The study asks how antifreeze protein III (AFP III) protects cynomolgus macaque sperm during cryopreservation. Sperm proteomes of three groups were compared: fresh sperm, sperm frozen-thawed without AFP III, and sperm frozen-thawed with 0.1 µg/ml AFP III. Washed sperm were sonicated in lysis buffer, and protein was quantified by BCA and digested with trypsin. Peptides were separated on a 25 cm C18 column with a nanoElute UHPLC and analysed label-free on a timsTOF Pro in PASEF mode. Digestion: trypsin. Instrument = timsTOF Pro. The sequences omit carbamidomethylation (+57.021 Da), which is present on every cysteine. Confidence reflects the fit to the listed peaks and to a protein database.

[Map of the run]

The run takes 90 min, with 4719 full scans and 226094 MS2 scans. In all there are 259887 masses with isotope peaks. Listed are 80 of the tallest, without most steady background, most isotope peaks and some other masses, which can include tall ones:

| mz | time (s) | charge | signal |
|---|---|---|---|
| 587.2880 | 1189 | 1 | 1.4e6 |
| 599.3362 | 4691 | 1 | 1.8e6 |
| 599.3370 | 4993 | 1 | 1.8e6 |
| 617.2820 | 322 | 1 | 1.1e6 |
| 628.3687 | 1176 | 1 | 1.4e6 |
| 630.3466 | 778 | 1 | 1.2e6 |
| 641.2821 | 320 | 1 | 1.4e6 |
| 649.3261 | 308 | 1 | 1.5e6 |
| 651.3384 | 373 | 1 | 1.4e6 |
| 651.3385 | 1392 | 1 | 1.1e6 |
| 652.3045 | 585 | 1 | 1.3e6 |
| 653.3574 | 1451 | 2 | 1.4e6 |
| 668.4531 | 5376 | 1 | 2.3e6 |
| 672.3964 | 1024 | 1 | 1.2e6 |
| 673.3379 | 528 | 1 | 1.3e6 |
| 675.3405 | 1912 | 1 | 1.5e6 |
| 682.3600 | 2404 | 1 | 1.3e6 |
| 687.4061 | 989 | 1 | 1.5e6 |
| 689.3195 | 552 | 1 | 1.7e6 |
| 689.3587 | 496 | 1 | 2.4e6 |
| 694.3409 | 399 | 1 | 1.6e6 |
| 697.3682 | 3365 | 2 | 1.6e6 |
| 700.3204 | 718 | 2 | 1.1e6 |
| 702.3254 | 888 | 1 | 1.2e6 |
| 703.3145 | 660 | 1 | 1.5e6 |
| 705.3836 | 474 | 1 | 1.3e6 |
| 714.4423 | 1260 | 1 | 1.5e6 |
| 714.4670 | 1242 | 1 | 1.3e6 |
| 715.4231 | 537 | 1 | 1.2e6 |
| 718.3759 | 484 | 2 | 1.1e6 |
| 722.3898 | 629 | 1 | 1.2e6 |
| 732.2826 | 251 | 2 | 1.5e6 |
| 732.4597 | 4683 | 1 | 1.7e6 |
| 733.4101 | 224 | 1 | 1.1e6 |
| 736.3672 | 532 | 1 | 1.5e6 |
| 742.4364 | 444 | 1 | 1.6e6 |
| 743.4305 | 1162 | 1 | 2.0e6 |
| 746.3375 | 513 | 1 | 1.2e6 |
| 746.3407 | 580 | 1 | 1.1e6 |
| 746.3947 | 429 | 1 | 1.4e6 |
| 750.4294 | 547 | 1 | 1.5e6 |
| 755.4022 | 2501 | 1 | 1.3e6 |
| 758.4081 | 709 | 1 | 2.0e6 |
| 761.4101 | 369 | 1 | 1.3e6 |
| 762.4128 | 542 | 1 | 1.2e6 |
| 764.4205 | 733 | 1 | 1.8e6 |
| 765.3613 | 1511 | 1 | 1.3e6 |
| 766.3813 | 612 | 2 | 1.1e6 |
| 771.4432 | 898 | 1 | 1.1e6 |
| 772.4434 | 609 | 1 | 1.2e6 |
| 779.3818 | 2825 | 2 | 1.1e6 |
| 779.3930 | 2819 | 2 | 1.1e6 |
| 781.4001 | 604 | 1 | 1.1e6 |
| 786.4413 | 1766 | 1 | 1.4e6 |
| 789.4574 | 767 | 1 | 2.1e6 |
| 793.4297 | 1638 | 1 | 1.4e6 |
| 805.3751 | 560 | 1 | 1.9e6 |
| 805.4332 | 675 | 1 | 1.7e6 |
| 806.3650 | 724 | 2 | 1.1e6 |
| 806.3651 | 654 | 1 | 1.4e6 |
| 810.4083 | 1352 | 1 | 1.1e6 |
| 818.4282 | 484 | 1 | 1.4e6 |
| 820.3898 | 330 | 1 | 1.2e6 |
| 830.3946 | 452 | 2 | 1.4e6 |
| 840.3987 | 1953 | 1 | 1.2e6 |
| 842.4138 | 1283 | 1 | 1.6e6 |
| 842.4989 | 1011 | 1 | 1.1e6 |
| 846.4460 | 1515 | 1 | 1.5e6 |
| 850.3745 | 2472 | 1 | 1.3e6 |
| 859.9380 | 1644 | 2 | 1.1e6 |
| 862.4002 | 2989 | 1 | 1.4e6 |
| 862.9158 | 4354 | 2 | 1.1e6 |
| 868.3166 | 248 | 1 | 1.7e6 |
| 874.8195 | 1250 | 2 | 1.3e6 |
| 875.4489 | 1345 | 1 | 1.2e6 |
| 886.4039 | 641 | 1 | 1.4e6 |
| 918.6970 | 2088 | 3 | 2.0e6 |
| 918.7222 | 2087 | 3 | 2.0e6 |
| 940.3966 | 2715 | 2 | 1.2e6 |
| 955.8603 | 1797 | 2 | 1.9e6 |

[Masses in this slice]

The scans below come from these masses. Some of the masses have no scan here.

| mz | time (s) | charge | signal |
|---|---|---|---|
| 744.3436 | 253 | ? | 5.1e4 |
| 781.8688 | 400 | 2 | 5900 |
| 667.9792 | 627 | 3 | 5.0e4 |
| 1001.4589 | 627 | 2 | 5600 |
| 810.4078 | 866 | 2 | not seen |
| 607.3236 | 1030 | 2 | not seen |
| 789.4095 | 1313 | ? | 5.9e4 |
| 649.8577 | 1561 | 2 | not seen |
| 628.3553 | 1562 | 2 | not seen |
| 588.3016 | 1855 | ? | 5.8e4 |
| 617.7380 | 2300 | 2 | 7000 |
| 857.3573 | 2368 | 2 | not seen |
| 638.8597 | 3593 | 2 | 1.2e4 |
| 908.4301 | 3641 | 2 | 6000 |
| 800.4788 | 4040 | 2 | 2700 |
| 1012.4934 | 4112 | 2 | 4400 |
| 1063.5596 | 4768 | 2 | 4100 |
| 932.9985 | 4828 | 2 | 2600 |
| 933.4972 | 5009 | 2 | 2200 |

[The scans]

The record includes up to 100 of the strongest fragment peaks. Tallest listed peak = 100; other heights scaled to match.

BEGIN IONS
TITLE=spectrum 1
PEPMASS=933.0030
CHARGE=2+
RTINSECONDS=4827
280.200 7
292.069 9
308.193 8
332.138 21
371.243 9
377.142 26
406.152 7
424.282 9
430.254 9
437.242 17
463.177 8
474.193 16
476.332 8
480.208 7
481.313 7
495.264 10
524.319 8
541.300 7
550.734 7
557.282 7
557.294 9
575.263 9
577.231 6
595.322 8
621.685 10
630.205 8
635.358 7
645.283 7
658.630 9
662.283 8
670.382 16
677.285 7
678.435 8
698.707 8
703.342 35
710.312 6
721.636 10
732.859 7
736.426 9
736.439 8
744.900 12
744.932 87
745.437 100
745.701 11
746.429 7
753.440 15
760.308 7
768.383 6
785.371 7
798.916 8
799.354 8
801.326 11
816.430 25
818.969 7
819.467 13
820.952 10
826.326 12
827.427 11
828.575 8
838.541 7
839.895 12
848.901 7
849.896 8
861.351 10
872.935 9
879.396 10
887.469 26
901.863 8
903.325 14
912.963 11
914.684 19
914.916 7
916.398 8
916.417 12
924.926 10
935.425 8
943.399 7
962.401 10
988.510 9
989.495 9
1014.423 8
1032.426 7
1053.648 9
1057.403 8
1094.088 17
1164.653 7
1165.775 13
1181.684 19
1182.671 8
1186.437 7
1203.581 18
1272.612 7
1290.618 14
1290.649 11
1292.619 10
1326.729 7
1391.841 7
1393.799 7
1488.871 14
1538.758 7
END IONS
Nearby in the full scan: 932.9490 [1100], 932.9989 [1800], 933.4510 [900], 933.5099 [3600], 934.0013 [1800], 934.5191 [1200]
Likeliest peptide: NDFPPIEGVLLLGEPVR
Confidence in the match: strong
Matched peaks:
745.437,y14++ iso1
744.932,y14++
377.142,b3
1181.684,y11
474.193,b4
670.382,y6
1488.871,y14
557.294,y5
736.426,y14-NH3++
371.243,y3
1164.653,y11-NH3
1391.841,y13
Probably mixed in: AVCMLSNTTAIAEAWAR/2 at m/z 932.94, with b5 575.263, y6 703.342, y7 816.430, y8 887.469, y9 988.510

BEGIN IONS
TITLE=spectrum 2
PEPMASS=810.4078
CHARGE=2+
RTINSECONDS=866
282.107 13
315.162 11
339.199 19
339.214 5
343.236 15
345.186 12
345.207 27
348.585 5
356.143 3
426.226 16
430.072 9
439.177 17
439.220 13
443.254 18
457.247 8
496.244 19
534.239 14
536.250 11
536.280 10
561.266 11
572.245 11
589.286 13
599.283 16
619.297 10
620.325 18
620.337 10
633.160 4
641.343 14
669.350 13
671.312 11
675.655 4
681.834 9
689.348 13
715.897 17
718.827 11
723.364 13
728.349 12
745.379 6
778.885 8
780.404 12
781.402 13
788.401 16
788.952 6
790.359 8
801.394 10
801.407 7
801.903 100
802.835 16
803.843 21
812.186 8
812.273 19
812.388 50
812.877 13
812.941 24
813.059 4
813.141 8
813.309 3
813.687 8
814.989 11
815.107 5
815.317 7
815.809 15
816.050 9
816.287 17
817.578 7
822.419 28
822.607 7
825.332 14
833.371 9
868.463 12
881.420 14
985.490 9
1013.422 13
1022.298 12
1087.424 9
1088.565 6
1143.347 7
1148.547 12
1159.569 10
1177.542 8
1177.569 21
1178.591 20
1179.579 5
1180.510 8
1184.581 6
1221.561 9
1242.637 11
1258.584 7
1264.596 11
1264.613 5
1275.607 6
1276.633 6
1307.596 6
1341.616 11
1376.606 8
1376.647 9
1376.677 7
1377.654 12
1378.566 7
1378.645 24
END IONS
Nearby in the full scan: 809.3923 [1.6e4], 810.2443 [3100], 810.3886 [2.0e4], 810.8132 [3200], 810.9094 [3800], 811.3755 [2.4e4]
Likeliest peptide: KLNSPEETTFQTPK
Confidence in the match: very strong
Matched peaks:
801.903,precursor-NH3++
822.419,y7
345.207,y3
1378.645,y12
1177.569,y10
339.199,b3-NH3
443.254,b4
426.226,b4-NH3
881.420,b8-H2O
589.286,y10++
669.350,b6
780.404,b7-H2O
728.349,b13-H2O++
315.162,internal-LNS
620.337,y5
1159.569,y10-H2O
801.407,precursor-H2O++
1258.584,b11-NH3
1376.677,b12
1275.607,b11
1264.613,y11
356.143,internal-PEE

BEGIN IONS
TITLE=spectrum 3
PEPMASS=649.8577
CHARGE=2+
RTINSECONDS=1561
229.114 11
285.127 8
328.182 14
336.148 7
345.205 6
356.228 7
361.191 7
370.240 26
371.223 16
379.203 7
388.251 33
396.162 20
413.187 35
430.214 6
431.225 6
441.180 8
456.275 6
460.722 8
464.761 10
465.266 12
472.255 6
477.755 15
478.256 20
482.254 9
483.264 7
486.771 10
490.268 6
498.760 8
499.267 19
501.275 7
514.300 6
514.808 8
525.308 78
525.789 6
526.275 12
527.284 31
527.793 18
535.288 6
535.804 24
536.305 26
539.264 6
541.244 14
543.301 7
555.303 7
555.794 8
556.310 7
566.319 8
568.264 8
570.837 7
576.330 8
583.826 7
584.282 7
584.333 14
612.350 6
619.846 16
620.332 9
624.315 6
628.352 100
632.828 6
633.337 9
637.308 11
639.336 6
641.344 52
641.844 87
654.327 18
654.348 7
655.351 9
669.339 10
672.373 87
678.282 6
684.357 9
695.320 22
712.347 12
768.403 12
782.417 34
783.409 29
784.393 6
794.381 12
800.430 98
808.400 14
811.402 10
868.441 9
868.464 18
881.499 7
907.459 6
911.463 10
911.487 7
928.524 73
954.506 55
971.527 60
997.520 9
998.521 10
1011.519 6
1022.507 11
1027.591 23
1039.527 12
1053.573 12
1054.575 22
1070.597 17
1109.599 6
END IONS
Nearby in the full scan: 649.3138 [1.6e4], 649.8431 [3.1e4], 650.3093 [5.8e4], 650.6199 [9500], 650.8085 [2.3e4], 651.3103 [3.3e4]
Likeliest peptide: DLVK(+43.01)QFHQIK
Confidence in the match: strong
Matched peaks:
800.430,y6
672.373,y5
525.308,y4
971.527,y7
954.506,y7-NH3
641.344,precursor-NH3++
413.187,internal-QFH
388.251,y3
527.284,y8-NH3++
783.409,y6-NH3
370.240,y3-H2O
536.305,y8++ iso1
535.804,y8++
1070.597,y8
371.223,y3-NH3
477.755,y7-NH3++
541.244,internal-QFHQ
328.182,b3
1039.527,b8
1053.573,y8-NH3
229.114,b2
911.463,b7
482.254,b4-NH3
655.351,y5-NH3
583.826,y9-NH3++
379.203,internal-HQI
1011.519,a8

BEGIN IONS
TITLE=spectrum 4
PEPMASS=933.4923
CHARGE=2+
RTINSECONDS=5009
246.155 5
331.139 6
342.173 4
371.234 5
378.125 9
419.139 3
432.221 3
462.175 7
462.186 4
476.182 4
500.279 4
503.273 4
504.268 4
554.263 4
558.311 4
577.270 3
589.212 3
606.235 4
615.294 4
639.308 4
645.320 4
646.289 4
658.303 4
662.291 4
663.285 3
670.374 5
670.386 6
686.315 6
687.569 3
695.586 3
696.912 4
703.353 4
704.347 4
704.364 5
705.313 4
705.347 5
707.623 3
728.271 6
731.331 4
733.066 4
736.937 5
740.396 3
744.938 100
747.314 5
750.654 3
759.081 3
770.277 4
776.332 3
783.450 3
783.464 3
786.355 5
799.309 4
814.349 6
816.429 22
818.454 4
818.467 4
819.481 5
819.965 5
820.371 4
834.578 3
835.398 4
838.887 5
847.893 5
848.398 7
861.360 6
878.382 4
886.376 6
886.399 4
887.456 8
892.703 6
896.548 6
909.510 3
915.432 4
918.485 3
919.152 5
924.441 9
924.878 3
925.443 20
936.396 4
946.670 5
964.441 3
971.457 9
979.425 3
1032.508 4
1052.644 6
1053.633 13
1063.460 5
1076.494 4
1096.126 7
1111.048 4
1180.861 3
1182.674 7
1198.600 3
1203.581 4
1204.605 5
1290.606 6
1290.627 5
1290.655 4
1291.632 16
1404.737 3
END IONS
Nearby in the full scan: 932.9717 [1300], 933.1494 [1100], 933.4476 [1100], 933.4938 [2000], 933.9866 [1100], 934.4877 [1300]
Compared with scan 1, this peptide measures about 0.98 Da heavier. Recurring here: scan 1's y3, y6 and y14++. Moved by the same mass: scan 1's b3 to 378.125.
Likeliest peptide: N(+0.98)DFPPIEGVLLLGEPVR
Confidence in the match: very strong
Matched peaks:
744.938,y14++
378.125,b3
896.548,y8
670.386,y6
814.349,b7
1052.644,y10
371.234,y3
786.355,a7
818.467,y15++
500.279,y4
783.464,y7

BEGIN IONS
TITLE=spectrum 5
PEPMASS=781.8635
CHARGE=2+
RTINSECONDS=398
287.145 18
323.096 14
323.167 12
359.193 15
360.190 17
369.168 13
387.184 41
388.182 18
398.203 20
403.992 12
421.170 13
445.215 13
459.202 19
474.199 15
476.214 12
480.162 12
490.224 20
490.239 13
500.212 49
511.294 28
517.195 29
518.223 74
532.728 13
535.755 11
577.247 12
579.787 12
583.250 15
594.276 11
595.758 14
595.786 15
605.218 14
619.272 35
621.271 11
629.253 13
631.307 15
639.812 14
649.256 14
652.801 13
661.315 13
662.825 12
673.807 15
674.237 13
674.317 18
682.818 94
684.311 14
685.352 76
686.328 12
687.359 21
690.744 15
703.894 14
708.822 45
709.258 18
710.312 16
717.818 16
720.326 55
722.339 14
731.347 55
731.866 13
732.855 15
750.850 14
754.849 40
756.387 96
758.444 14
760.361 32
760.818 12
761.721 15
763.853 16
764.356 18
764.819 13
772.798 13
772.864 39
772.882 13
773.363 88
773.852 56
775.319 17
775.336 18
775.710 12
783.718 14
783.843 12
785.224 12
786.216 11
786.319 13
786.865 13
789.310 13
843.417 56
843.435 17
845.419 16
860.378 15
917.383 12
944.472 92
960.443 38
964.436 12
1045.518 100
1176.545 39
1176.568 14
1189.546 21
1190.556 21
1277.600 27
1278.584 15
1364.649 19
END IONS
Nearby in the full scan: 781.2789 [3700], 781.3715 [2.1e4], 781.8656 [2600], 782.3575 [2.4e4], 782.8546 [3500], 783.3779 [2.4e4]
Likeliest peptide: TPSTMTTSASSHLNK
Confidence in the match: very strong
Matched peaks:
1045.518,y10
756.387,y7
682.818,y13++
944.472,y9
773.363,precursor-NH3++
685.352,y6
518.223,b5
720.326,b7
731.347,y14++
500.212,b5-H2O
708.822,b14++
387.184,b4
772.864,precursor-H2O++
619.272,b6
511.294,y4
1277.600,y12
1364.649,y13
674.317,y13-NH3++
843.435,y8
673.807,y13-H2O++
860.378,b9-H2O
359.193,a4
722.339,y14-H2O++
1176.568,y11
369.168,b4-H2O
421.170,internal-STMT
579.787,y11-H2O++

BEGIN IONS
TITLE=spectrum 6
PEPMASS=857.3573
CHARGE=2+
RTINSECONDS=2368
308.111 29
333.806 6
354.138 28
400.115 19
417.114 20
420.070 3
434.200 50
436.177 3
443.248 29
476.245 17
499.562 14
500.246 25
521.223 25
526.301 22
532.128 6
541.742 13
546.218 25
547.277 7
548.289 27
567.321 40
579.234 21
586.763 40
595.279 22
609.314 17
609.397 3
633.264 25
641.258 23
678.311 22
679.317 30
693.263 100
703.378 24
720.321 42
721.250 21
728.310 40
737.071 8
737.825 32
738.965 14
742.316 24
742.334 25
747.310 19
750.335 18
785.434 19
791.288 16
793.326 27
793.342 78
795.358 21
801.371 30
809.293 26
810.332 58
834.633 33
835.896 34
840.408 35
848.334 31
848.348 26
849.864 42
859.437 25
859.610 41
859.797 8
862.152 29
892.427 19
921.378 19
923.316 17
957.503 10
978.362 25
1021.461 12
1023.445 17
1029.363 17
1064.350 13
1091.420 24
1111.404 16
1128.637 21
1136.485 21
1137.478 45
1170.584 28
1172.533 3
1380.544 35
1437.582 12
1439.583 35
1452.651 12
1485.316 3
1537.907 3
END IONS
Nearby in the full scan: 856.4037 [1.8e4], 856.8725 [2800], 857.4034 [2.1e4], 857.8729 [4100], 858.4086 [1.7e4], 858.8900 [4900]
Likeliest peptide: IYGDEDEVDMLSDGR
Confidence in the match: very strong
Matched peaks:
693.263,b6
793.342,y7
434.200,y4
1380.544,y12
848.348,precursor-H2O++
633.264,y11++
678.311,y6
1136.485,y10
892.427,y8
921.378,b8
1437.582,y13
1021.461,y9
547.277,y5

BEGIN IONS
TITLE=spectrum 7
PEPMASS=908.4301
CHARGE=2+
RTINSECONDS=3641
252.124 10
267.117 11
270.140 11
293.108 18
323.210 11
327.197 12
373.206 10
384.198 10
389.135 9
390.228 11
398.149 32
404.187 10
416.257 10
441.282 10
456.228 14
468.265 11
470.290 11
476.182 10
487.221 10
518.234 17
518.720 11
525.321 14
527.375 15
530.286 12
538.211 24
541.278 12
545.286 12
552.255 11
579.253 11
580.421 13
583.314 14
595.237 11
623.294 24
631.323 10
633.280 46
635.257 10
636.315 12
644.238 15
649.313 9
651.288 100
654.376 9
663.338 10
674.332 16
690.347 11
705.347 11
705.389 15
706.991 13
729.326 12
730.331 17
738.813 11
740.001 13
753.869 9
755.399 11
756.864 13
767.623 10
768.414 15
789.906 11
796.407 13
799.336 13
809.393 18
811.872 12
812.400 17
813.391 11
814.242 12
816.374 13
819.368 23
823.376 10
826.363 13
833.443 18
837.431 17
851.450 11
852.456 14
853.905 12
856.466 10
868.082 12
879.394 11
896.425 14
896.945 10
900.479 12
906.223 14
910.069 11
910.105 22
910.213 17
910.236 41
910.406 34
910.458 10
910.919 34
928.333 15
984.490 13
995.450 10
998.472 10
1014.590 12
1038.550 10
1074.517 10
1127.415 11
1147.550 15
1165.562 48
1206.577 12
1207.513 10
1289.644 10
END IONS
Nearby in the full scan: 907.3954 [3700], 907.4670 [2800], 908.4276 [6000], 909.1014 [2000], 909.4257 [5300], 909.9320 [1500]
Likeliest peptide: YESSALPAGQLTSLSEY
Confidence in the match: moderate
Matched peaks:
651.288,b6
1165.562,y11
633.280,b6-H2O
398.149,y3
538.211,b5
623.294,a6
819.368,b8
293.108,b2
812.400,y7
730.331,b7-H2O
1147.550,y11-H2O

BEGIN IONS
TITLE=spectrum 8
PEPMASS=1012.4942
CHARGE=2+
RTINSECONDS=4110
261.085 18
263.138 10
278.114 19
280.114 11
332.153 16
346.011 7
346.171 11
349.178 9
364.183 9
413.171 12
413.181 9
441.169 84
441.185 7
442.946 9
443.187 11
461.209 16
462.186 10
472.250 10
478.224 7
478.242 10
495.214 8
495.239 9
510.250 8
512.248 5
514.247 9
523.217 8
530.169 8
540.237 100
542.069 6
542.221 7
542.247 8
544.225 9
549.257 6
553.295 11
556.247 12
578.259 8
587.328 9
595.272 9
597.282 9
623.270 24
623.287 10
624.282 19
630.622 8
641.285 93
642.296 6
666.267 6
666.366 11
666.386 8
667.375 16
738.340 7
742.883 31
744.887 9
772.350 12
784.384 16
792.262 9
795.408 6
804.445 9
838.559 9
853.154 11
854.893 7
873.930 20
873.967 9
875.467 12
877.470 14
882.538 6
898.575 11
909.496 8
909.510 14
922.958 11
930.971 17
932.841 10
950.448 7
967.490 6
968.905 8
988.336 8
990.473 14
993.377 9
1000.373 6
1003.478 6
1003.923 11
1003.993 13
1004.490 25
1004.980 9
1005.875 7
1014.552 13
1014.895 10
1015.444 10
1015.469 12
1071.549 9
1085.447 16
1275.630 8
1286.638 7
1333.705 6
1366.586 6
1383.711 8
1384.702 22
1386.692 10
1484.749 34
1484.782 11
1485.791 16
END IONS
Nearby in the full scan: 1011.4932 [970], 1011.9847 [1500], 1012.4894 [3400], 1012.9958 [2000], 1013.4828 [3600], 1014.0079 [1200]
Likeliest peptide: YNYVTPTNYLELVSGYK
Confidence in the match: very strong
Matched peaks:
540.237,b4
641.285,b5
441.169,b3
1484.749,y13
742.883,y13++
1004.490,precursor-NH3++ iso1
278.114,b2
261.085,b2-NH3
930.971,y16++
1003.993,precursor-NH3++
553.295,y5
623.287,b5-H2O
364.183,internal-YVT
873.967,y15++
413.181,a3
666.386,y6
1383.711,y12
523.217,b4-NH3
478.224,internal-NYVT
738.340,b6
1286.638,y11
512.248,a4

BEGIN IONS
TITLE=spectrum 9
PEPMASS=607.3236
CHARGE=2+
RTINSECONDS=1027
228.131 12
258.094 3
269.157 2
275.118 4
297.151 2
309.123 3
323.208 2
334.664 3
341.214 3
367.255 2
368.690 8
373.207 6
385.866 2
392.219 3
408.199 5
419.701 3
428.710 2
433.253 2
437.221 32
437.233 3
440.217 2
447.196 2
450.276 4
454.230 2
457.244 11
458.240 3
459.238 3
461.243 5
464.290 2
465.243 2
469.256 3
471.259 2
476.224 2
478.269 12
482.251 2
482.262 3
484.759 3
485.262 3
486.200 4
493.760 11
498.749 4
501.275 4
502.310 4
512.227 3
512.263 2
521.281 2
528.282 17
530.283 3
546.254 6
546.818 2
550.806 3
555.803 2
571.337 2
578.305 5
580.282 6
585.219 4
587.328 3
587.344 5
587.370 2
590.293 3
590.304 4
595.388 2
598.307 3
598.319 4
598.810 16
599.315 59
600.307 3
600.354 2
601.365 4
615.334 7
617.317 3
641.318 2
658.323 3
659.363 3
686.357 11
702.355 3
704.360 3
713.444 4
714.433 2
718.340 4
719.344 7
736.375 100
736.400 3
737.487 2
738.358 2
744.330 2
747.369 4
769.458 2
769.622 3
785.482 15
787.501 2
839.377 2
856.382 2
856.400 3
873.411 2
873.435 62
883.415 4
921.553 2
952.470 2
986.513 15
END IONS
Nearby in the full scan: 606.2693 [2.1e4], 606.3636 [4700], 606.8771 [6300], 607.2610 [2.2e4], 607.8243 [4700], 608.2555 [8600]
Likeliest peptide: NLIHHAAQGPR
Confidence in the match: very strong
Matched peaks:
736.375,y7
873.435,y8
599.315,y6
437.221,y8++
528.282,y5
598.810,precursor-NH3++
986.513,y9
478.269,b4
228.131,b2
493.760,y9++
686.357,b6
457.244,y4
368.690,y7++
615.334,b5
719.344,y7-NH3
461.243,b4-NH3
598.319,precursor-H2O++
450.276,a4
341.214,b3
856.400,y8-NH3
598.307,b5-NH3
459.238,internal-IHHA
440.217,y4-NH3
428.710,y8-NH3++
323.208,b3-H2O

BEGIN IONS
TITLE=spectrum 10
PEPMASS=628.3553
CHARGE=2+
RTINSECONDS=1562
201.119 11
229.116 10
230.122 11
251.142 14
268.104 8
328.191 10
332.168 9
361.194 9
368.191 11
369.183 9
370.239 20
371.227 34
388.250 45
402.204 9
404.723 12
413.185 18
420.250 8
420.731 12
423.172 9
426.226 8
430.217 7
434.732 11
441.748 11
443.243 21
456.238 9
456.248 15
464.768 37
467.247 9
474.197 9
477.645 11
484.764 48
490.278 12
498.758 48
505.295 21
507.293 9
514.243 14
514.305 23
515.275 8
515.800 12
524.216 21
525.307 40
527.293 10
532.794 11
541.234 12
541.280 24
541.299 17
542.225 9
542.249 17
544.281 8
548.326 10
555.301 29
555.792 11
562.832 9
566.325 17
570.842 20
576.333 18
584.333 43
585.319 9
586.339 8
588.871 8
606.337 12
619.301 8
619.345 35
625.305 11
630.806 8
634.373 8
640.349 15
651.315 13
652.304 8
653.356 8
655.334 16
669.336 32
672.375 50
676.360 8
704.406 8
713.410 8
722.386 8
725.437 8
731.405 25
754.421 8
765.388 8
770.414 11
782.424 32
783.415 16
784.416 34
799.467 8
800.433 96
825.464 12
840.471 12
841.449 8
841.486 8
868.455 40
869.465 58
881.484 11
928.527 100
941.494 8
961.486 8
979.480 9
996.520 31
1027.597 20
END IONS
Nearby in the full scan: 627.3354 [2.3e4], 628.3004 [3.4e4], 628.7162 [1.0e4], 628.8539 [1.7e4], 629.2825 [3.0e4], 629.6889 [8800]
Compared with scan 3, this peptide measures about 43.00 Da lighter. The peaks in common include that scan's b2, b3, y3, y4, y5 and y6. Shifted by that mass, divided by the ion's charge: scan 3's b7 to 868.455, b8 to 996.520, y7 to 928.527, y8 to 1027.597, y8++ to 514.305.
Likeliest peptide: DLVKQFHQIK
Confidence in the match: very strong
Matched peaks:
928.527,y7
800.433,y6
672.375,y5
498.758,b8++
388.250,y3
584.333,b5
868.455,b7
525.307,y4
464.768,y7++
619.345,precursor-H2O++
371.227,y3-NH3
996.520,b8
555.301,b9++
731.405,b6
541.280,internal-KQFH
514.305,y8++
570.842,y9++
1027.597,y8
370.239,y3-H2O
566.325,b5-H2O
783.415,y6-NH3
456.248,y7-NH3++
434.732,b7++
201.119,a2
229.116,b2
328.191,b3
979.480,b8-NH3
426.226,b7-NH3++

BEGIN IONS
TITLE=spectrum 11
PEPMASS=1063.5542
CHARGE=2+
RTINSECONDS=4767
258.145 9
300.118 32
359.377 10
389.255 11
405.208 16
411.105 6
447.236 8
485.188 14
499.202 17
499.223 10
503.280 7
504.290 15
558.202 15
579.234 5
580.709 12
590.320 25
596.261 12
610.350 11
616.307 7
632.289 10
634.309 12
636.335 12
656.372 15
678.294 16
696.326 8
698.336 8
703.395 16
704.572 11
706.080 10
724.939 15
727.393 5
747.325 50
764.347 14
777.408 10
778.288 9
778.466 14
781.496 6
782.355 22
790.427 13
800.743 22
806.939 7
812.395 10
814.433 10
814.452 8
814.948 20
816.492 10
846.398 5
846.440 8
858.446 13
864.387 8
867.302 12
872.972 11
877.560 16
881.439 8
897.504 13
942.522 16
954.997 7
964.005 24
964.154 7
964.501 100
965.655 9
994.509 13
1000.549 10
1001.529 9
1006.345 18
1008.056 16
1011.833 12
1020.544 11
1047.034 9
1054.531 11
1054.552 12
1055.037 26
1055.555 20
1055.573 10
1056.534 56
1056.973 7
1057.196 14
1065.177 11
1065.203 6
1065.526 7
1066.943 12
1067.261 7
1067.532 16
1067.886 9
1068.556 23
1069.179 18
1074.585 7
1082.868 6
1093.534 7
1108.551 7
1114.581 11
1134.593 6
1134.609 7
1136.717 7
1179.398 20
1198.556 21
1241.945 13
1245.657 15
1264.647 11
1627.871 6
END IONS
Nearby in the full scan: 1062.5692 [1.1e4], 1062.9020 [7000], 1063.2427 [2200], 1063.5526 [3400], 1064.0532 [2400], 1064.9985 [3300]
Likeliest peptide: QAPSDPVSVLNW(+15.99)LLSDLQK
Confidence in the match: strong
Matched peaks:
1055.037,precursor-NH3++
590.320,y5
964.005,y17++
782.355,b8
678.294,b7-NH3
703.395,y6
1245.657,y10
764.347,b8-H2O
994.509,b10
596.261,b6
1054.552,precursor-H2O++
1114.581,y9-H2O
1000.549,y8-H2O
499.223,b5
816.492,y7
258.145,y2-NH3
1001.529,y8-NH3
814.452,y14++
881.439,b9
1108.551,b11
503.280,y4
954.997,y17-H2O++
1627.871,y14
579.234,b6-NH3

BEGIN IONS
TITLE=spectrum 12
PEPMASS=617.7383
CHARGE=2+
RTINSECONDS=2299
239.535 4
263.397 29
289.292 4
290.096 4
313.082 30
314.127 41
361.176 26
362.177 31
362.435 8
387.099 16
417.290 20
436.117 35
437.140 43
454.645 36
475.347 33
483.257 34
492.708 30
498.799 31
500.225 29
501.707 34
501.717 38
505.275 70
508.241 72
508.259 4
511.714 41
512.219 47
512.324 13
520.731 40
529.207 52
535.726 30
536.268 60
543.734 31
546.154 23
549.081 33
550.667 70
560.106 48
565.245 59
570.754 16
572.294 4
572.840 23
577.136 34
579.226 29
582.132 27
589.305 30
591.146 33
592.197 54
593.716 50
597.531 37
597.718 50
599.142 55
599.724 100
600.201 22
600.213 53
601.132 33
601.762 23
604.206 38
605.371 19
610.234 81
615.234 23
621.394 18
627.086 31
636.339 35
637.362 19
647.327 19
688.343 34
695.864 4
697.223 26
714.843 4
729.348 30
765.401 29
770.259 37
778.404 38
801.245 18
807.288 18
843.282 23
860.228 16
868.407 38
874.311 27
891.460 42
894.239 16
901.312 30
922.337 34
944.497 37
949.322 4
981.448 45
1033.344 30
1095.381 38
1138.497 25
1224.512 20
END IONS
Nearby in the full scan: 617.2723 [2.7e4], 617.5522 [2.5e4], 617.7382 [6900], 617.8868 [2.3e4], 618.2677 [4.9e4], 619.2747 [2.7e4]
Likeliest peptide: no confident match

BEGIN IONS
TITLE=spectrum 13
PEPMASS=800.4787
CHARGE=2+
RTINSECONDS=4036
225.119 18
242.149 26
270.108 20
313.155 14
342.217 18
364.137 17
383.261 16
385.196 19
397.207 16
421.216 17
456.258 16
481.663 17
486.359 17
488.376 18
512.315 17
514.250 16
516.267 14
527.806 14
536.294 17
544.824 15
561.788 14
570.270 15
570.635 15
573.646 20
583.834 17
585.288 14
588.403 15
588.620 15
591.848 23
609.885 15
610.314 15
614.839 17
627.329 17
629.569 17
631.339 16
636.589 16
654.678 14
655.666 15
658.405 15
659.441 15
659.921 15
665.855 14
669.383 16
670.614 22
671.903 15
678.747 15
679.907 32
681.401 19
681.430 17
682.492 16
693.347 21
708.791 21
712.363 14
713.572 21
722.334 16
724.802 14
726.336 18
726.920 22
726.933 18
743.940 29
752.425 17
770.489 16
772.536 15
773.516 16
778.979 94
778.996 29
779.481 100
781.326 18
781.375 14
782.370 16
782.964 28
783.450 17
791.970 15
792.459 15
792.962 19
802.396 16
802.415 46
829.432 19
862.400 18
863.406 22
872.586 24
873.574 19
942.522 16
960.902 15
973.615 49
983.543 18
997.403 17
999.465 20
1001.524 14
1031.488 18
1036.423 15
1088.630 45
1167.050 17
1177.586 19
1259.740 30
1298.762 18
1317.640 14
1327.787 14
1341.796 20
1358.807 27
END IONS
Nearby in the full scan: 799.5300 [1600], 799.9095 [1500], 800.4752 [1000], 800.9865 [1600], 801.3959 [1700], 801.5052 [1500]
Likeliest peptide: IQVK(+43.01)DTTIATILLK
Confidence in the match: weak
Other possibilities: IQVK(+43.01)DTTLATILLK (weak)
I/L variants: identical fragment masses.
Matched peaks (first sequence):
973.615,y9
1088.630,y10
679.907,y12++
1259.740,y11
743.940,y13++
1358.807,y12
242.149,b2
1341.796,y12-NH3
829.432,b7
225.119,b2-NH3
512.315,b4
627.329,b5
486.359,y4
942.522,b8
610.314,b5-NH3
791.970,precursor-NH3++
544.824,y10++

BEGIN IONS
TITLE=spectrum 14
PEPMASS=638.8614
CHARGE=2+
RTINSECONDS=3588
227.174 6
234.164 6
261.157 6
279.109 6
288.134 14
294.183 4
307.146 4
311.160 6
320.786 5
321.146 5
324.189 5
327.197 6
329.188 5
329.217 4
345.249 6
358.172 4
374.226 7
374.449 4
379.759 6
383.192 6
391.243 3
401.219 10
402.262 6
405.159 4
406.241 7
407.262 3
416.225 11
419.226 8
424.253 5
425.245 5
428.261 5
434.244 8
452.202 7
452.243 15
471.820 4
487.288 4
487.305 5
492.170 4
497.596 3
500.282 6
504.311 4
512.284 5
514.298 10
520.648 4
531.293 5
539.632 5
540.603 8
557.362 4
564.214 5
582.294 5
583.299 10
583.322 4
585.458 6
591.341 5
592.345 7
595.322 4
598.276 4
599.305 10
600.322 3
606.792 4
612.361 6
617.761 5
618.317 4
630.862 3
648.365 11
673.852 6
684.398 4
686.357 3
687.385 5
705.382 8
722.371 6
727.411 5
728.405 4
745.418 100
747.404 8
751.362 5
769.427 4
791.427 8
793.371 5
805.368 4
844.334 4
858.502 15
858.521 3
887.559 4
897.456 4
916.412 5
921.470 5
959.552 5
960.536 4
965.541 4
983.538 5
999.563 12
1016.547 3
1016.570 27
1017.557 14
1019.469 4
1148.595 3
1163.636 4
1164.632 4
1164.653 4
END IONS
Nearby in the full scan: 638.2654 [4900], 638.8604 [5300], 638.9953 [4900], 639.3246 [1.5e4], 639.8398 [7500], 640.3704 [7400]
Likeliest peptide: IFGTIPGPSIFK
Confidence in the match: very strong
Matched peaks:
745.418,y7
1016.570,y10
858.502,y8
452.243,internal-PGPSI
648.365,y6
514.298,b5-H2O
401.219,b4-H2O
419.226,b4
261.157,b2
591.341,y5
727.411,y7-H2O
959.552,y9
1164.632,y11 iso1
965.541,b10-H2O
1163.636,y11
407.262,y3

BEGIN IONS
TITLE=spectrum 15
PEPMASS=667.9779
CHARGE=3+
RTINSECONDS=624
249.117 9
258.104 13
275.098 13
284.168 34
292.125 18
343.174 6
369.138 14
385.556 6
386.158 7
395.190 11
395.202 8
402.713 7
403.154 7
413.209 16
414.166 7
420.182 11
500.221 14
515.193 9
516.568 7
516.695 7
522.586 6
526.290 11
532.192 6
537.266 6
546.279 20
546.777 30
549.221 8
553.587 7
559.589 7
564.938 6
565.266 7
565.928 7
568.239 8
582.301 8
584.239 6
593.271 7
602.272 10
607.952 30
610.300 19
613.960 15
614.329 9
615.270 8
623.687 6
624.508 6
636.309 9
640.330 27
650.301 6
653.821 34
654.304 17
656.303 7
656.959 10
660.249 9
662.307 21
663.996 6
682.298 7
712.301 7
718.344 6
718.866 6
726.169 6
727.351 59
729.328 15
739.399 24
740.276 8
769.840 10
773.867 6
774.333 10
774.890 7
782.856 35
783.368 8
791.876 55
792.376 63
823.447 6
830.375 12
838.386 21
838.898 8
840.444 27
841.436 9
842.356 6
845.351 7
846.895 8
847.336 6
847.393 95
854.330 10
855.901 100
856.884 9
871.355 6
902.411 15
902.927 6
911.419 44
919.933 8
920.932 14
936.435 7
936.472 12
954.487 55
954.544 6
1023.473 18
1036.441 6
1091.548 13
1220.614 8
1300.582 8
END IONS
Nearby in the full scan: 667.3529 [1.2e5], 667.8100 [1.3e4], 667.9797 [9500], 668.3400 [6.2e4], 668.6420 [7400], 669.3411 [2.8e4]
Likeliest peptide: YQQEFSGAHNTVNIEHK
Confidence in the match: very strong
Matched peaks:
855.901,y15++
847.393,y15-NH3++
792.376,y14++ iso1
727.351,y13++
791.876,y14++
954.487,y8
911.419,y16-NH3++
284.168,y2
653.821,y12++
640.330,y5
840.444,y7
739.399,y6
662.307,precursor-NH3+++
546.279,y9++
610.300,y11++
292.125,b2
413.209,y3
275.098,b2-NH3
258.104,internal-QE
1091.548,y9
936.472,y8-H2O
420.182,b3
526.290,y4
783.368,y14-NH3++
846.895,y15-H2O++
395.202,y3-H2O
919.933,y16++
549.221,b4
403.154,b3-NH3
532.192,b4-NH3
537.266,y9-H2O++
718.344,y13-H2O++

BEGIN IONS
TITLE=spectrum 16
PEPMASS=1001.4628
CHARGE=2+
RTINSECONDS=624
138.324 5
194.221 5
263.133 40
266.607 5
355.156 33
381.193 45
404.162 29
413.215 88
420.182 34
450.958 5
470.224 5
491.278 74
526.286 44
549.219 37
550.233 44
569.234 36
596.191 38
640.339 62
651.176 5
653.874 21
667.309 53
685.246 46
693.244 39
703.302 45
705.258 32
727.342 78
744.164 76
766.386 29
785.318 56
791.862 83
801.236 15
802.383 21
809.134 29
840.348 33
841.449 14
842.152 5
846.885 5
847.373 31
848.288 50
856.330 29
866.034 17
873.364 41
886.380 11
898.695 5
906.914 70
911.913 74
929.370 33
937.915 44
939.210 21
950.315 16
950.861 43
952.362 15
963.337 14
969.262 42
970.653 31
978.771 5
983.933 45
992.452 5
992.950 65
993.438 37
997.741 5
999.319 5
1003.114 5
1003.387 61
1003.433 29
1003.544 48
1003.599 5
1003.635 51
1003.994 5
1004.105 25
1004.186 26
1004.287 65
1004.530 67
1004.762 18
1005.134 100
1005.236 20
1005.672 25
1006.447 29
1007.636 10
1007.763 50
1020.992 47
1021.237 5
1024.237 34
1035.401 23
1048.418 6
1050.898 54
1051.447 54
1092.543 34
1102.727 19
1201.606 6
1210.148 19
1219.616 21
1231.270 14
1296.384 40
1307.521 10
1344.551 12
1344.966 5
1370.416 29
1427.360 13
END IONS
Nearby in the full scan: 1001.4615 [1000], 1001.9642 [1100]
Same neutral mass as scan 15, in a different charge state and at about the same time. Recurring here: scan 15's b3, y3 and y5.
Likeliest peptide: YQQEFSGAHNTVNIEHK
Confidence in the match: strong
Matched peaks:
413.215,y3
992.950,precursor-NH3++
640.339,y5
420.182,b3
840.348,b7
1219.616,y11
1201.606,y11-H2O
992.452,precursor-H2O++

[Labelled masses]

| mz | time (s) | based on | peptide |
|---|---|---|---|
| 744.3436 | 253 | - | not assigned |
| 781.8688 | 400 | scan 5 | TPSTMTTSASSHLNK |
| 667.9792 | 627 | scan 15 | YQQEFSGAHNTVNIEHK |
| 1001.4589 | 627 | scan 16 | YQQEFSGAHNTVNIEHK |
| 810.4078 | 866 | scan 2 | KLNSPEETTFQTPK |
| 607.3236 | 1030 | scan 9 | NLIHHAAQGPR |
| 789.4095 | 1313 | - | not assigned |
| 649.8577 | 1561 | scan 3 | DLVK(+43.01)QFHQIK |
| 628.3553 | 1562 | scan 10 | DLVKQFHQIK |
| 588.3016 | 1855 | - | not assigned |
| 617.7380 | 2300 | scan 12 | not assigned |
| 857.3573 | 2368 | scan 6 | IYGDEDEVDMLSDGR |
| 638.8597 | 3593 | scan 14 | IFGTIPGPSIFK |
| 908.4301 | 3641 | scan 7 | YESSALPAGQLTSLSEY (uncertain) |
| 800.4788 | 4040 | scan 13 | IQVK(+43.01)DTTIATILLK (I or L uncertain) |
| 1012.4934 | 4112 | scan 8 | YNYVTPTNYLELVSGYK |
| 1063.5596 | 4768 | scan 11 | QAPSDPVSVLNW(+15.99)LLSDLQK |
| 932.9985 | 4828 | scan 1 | NDFPPIEGVLLLGEPVR |
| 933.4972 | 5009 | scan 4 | N(+0.98)DFPPIEGVLLLGEPVR |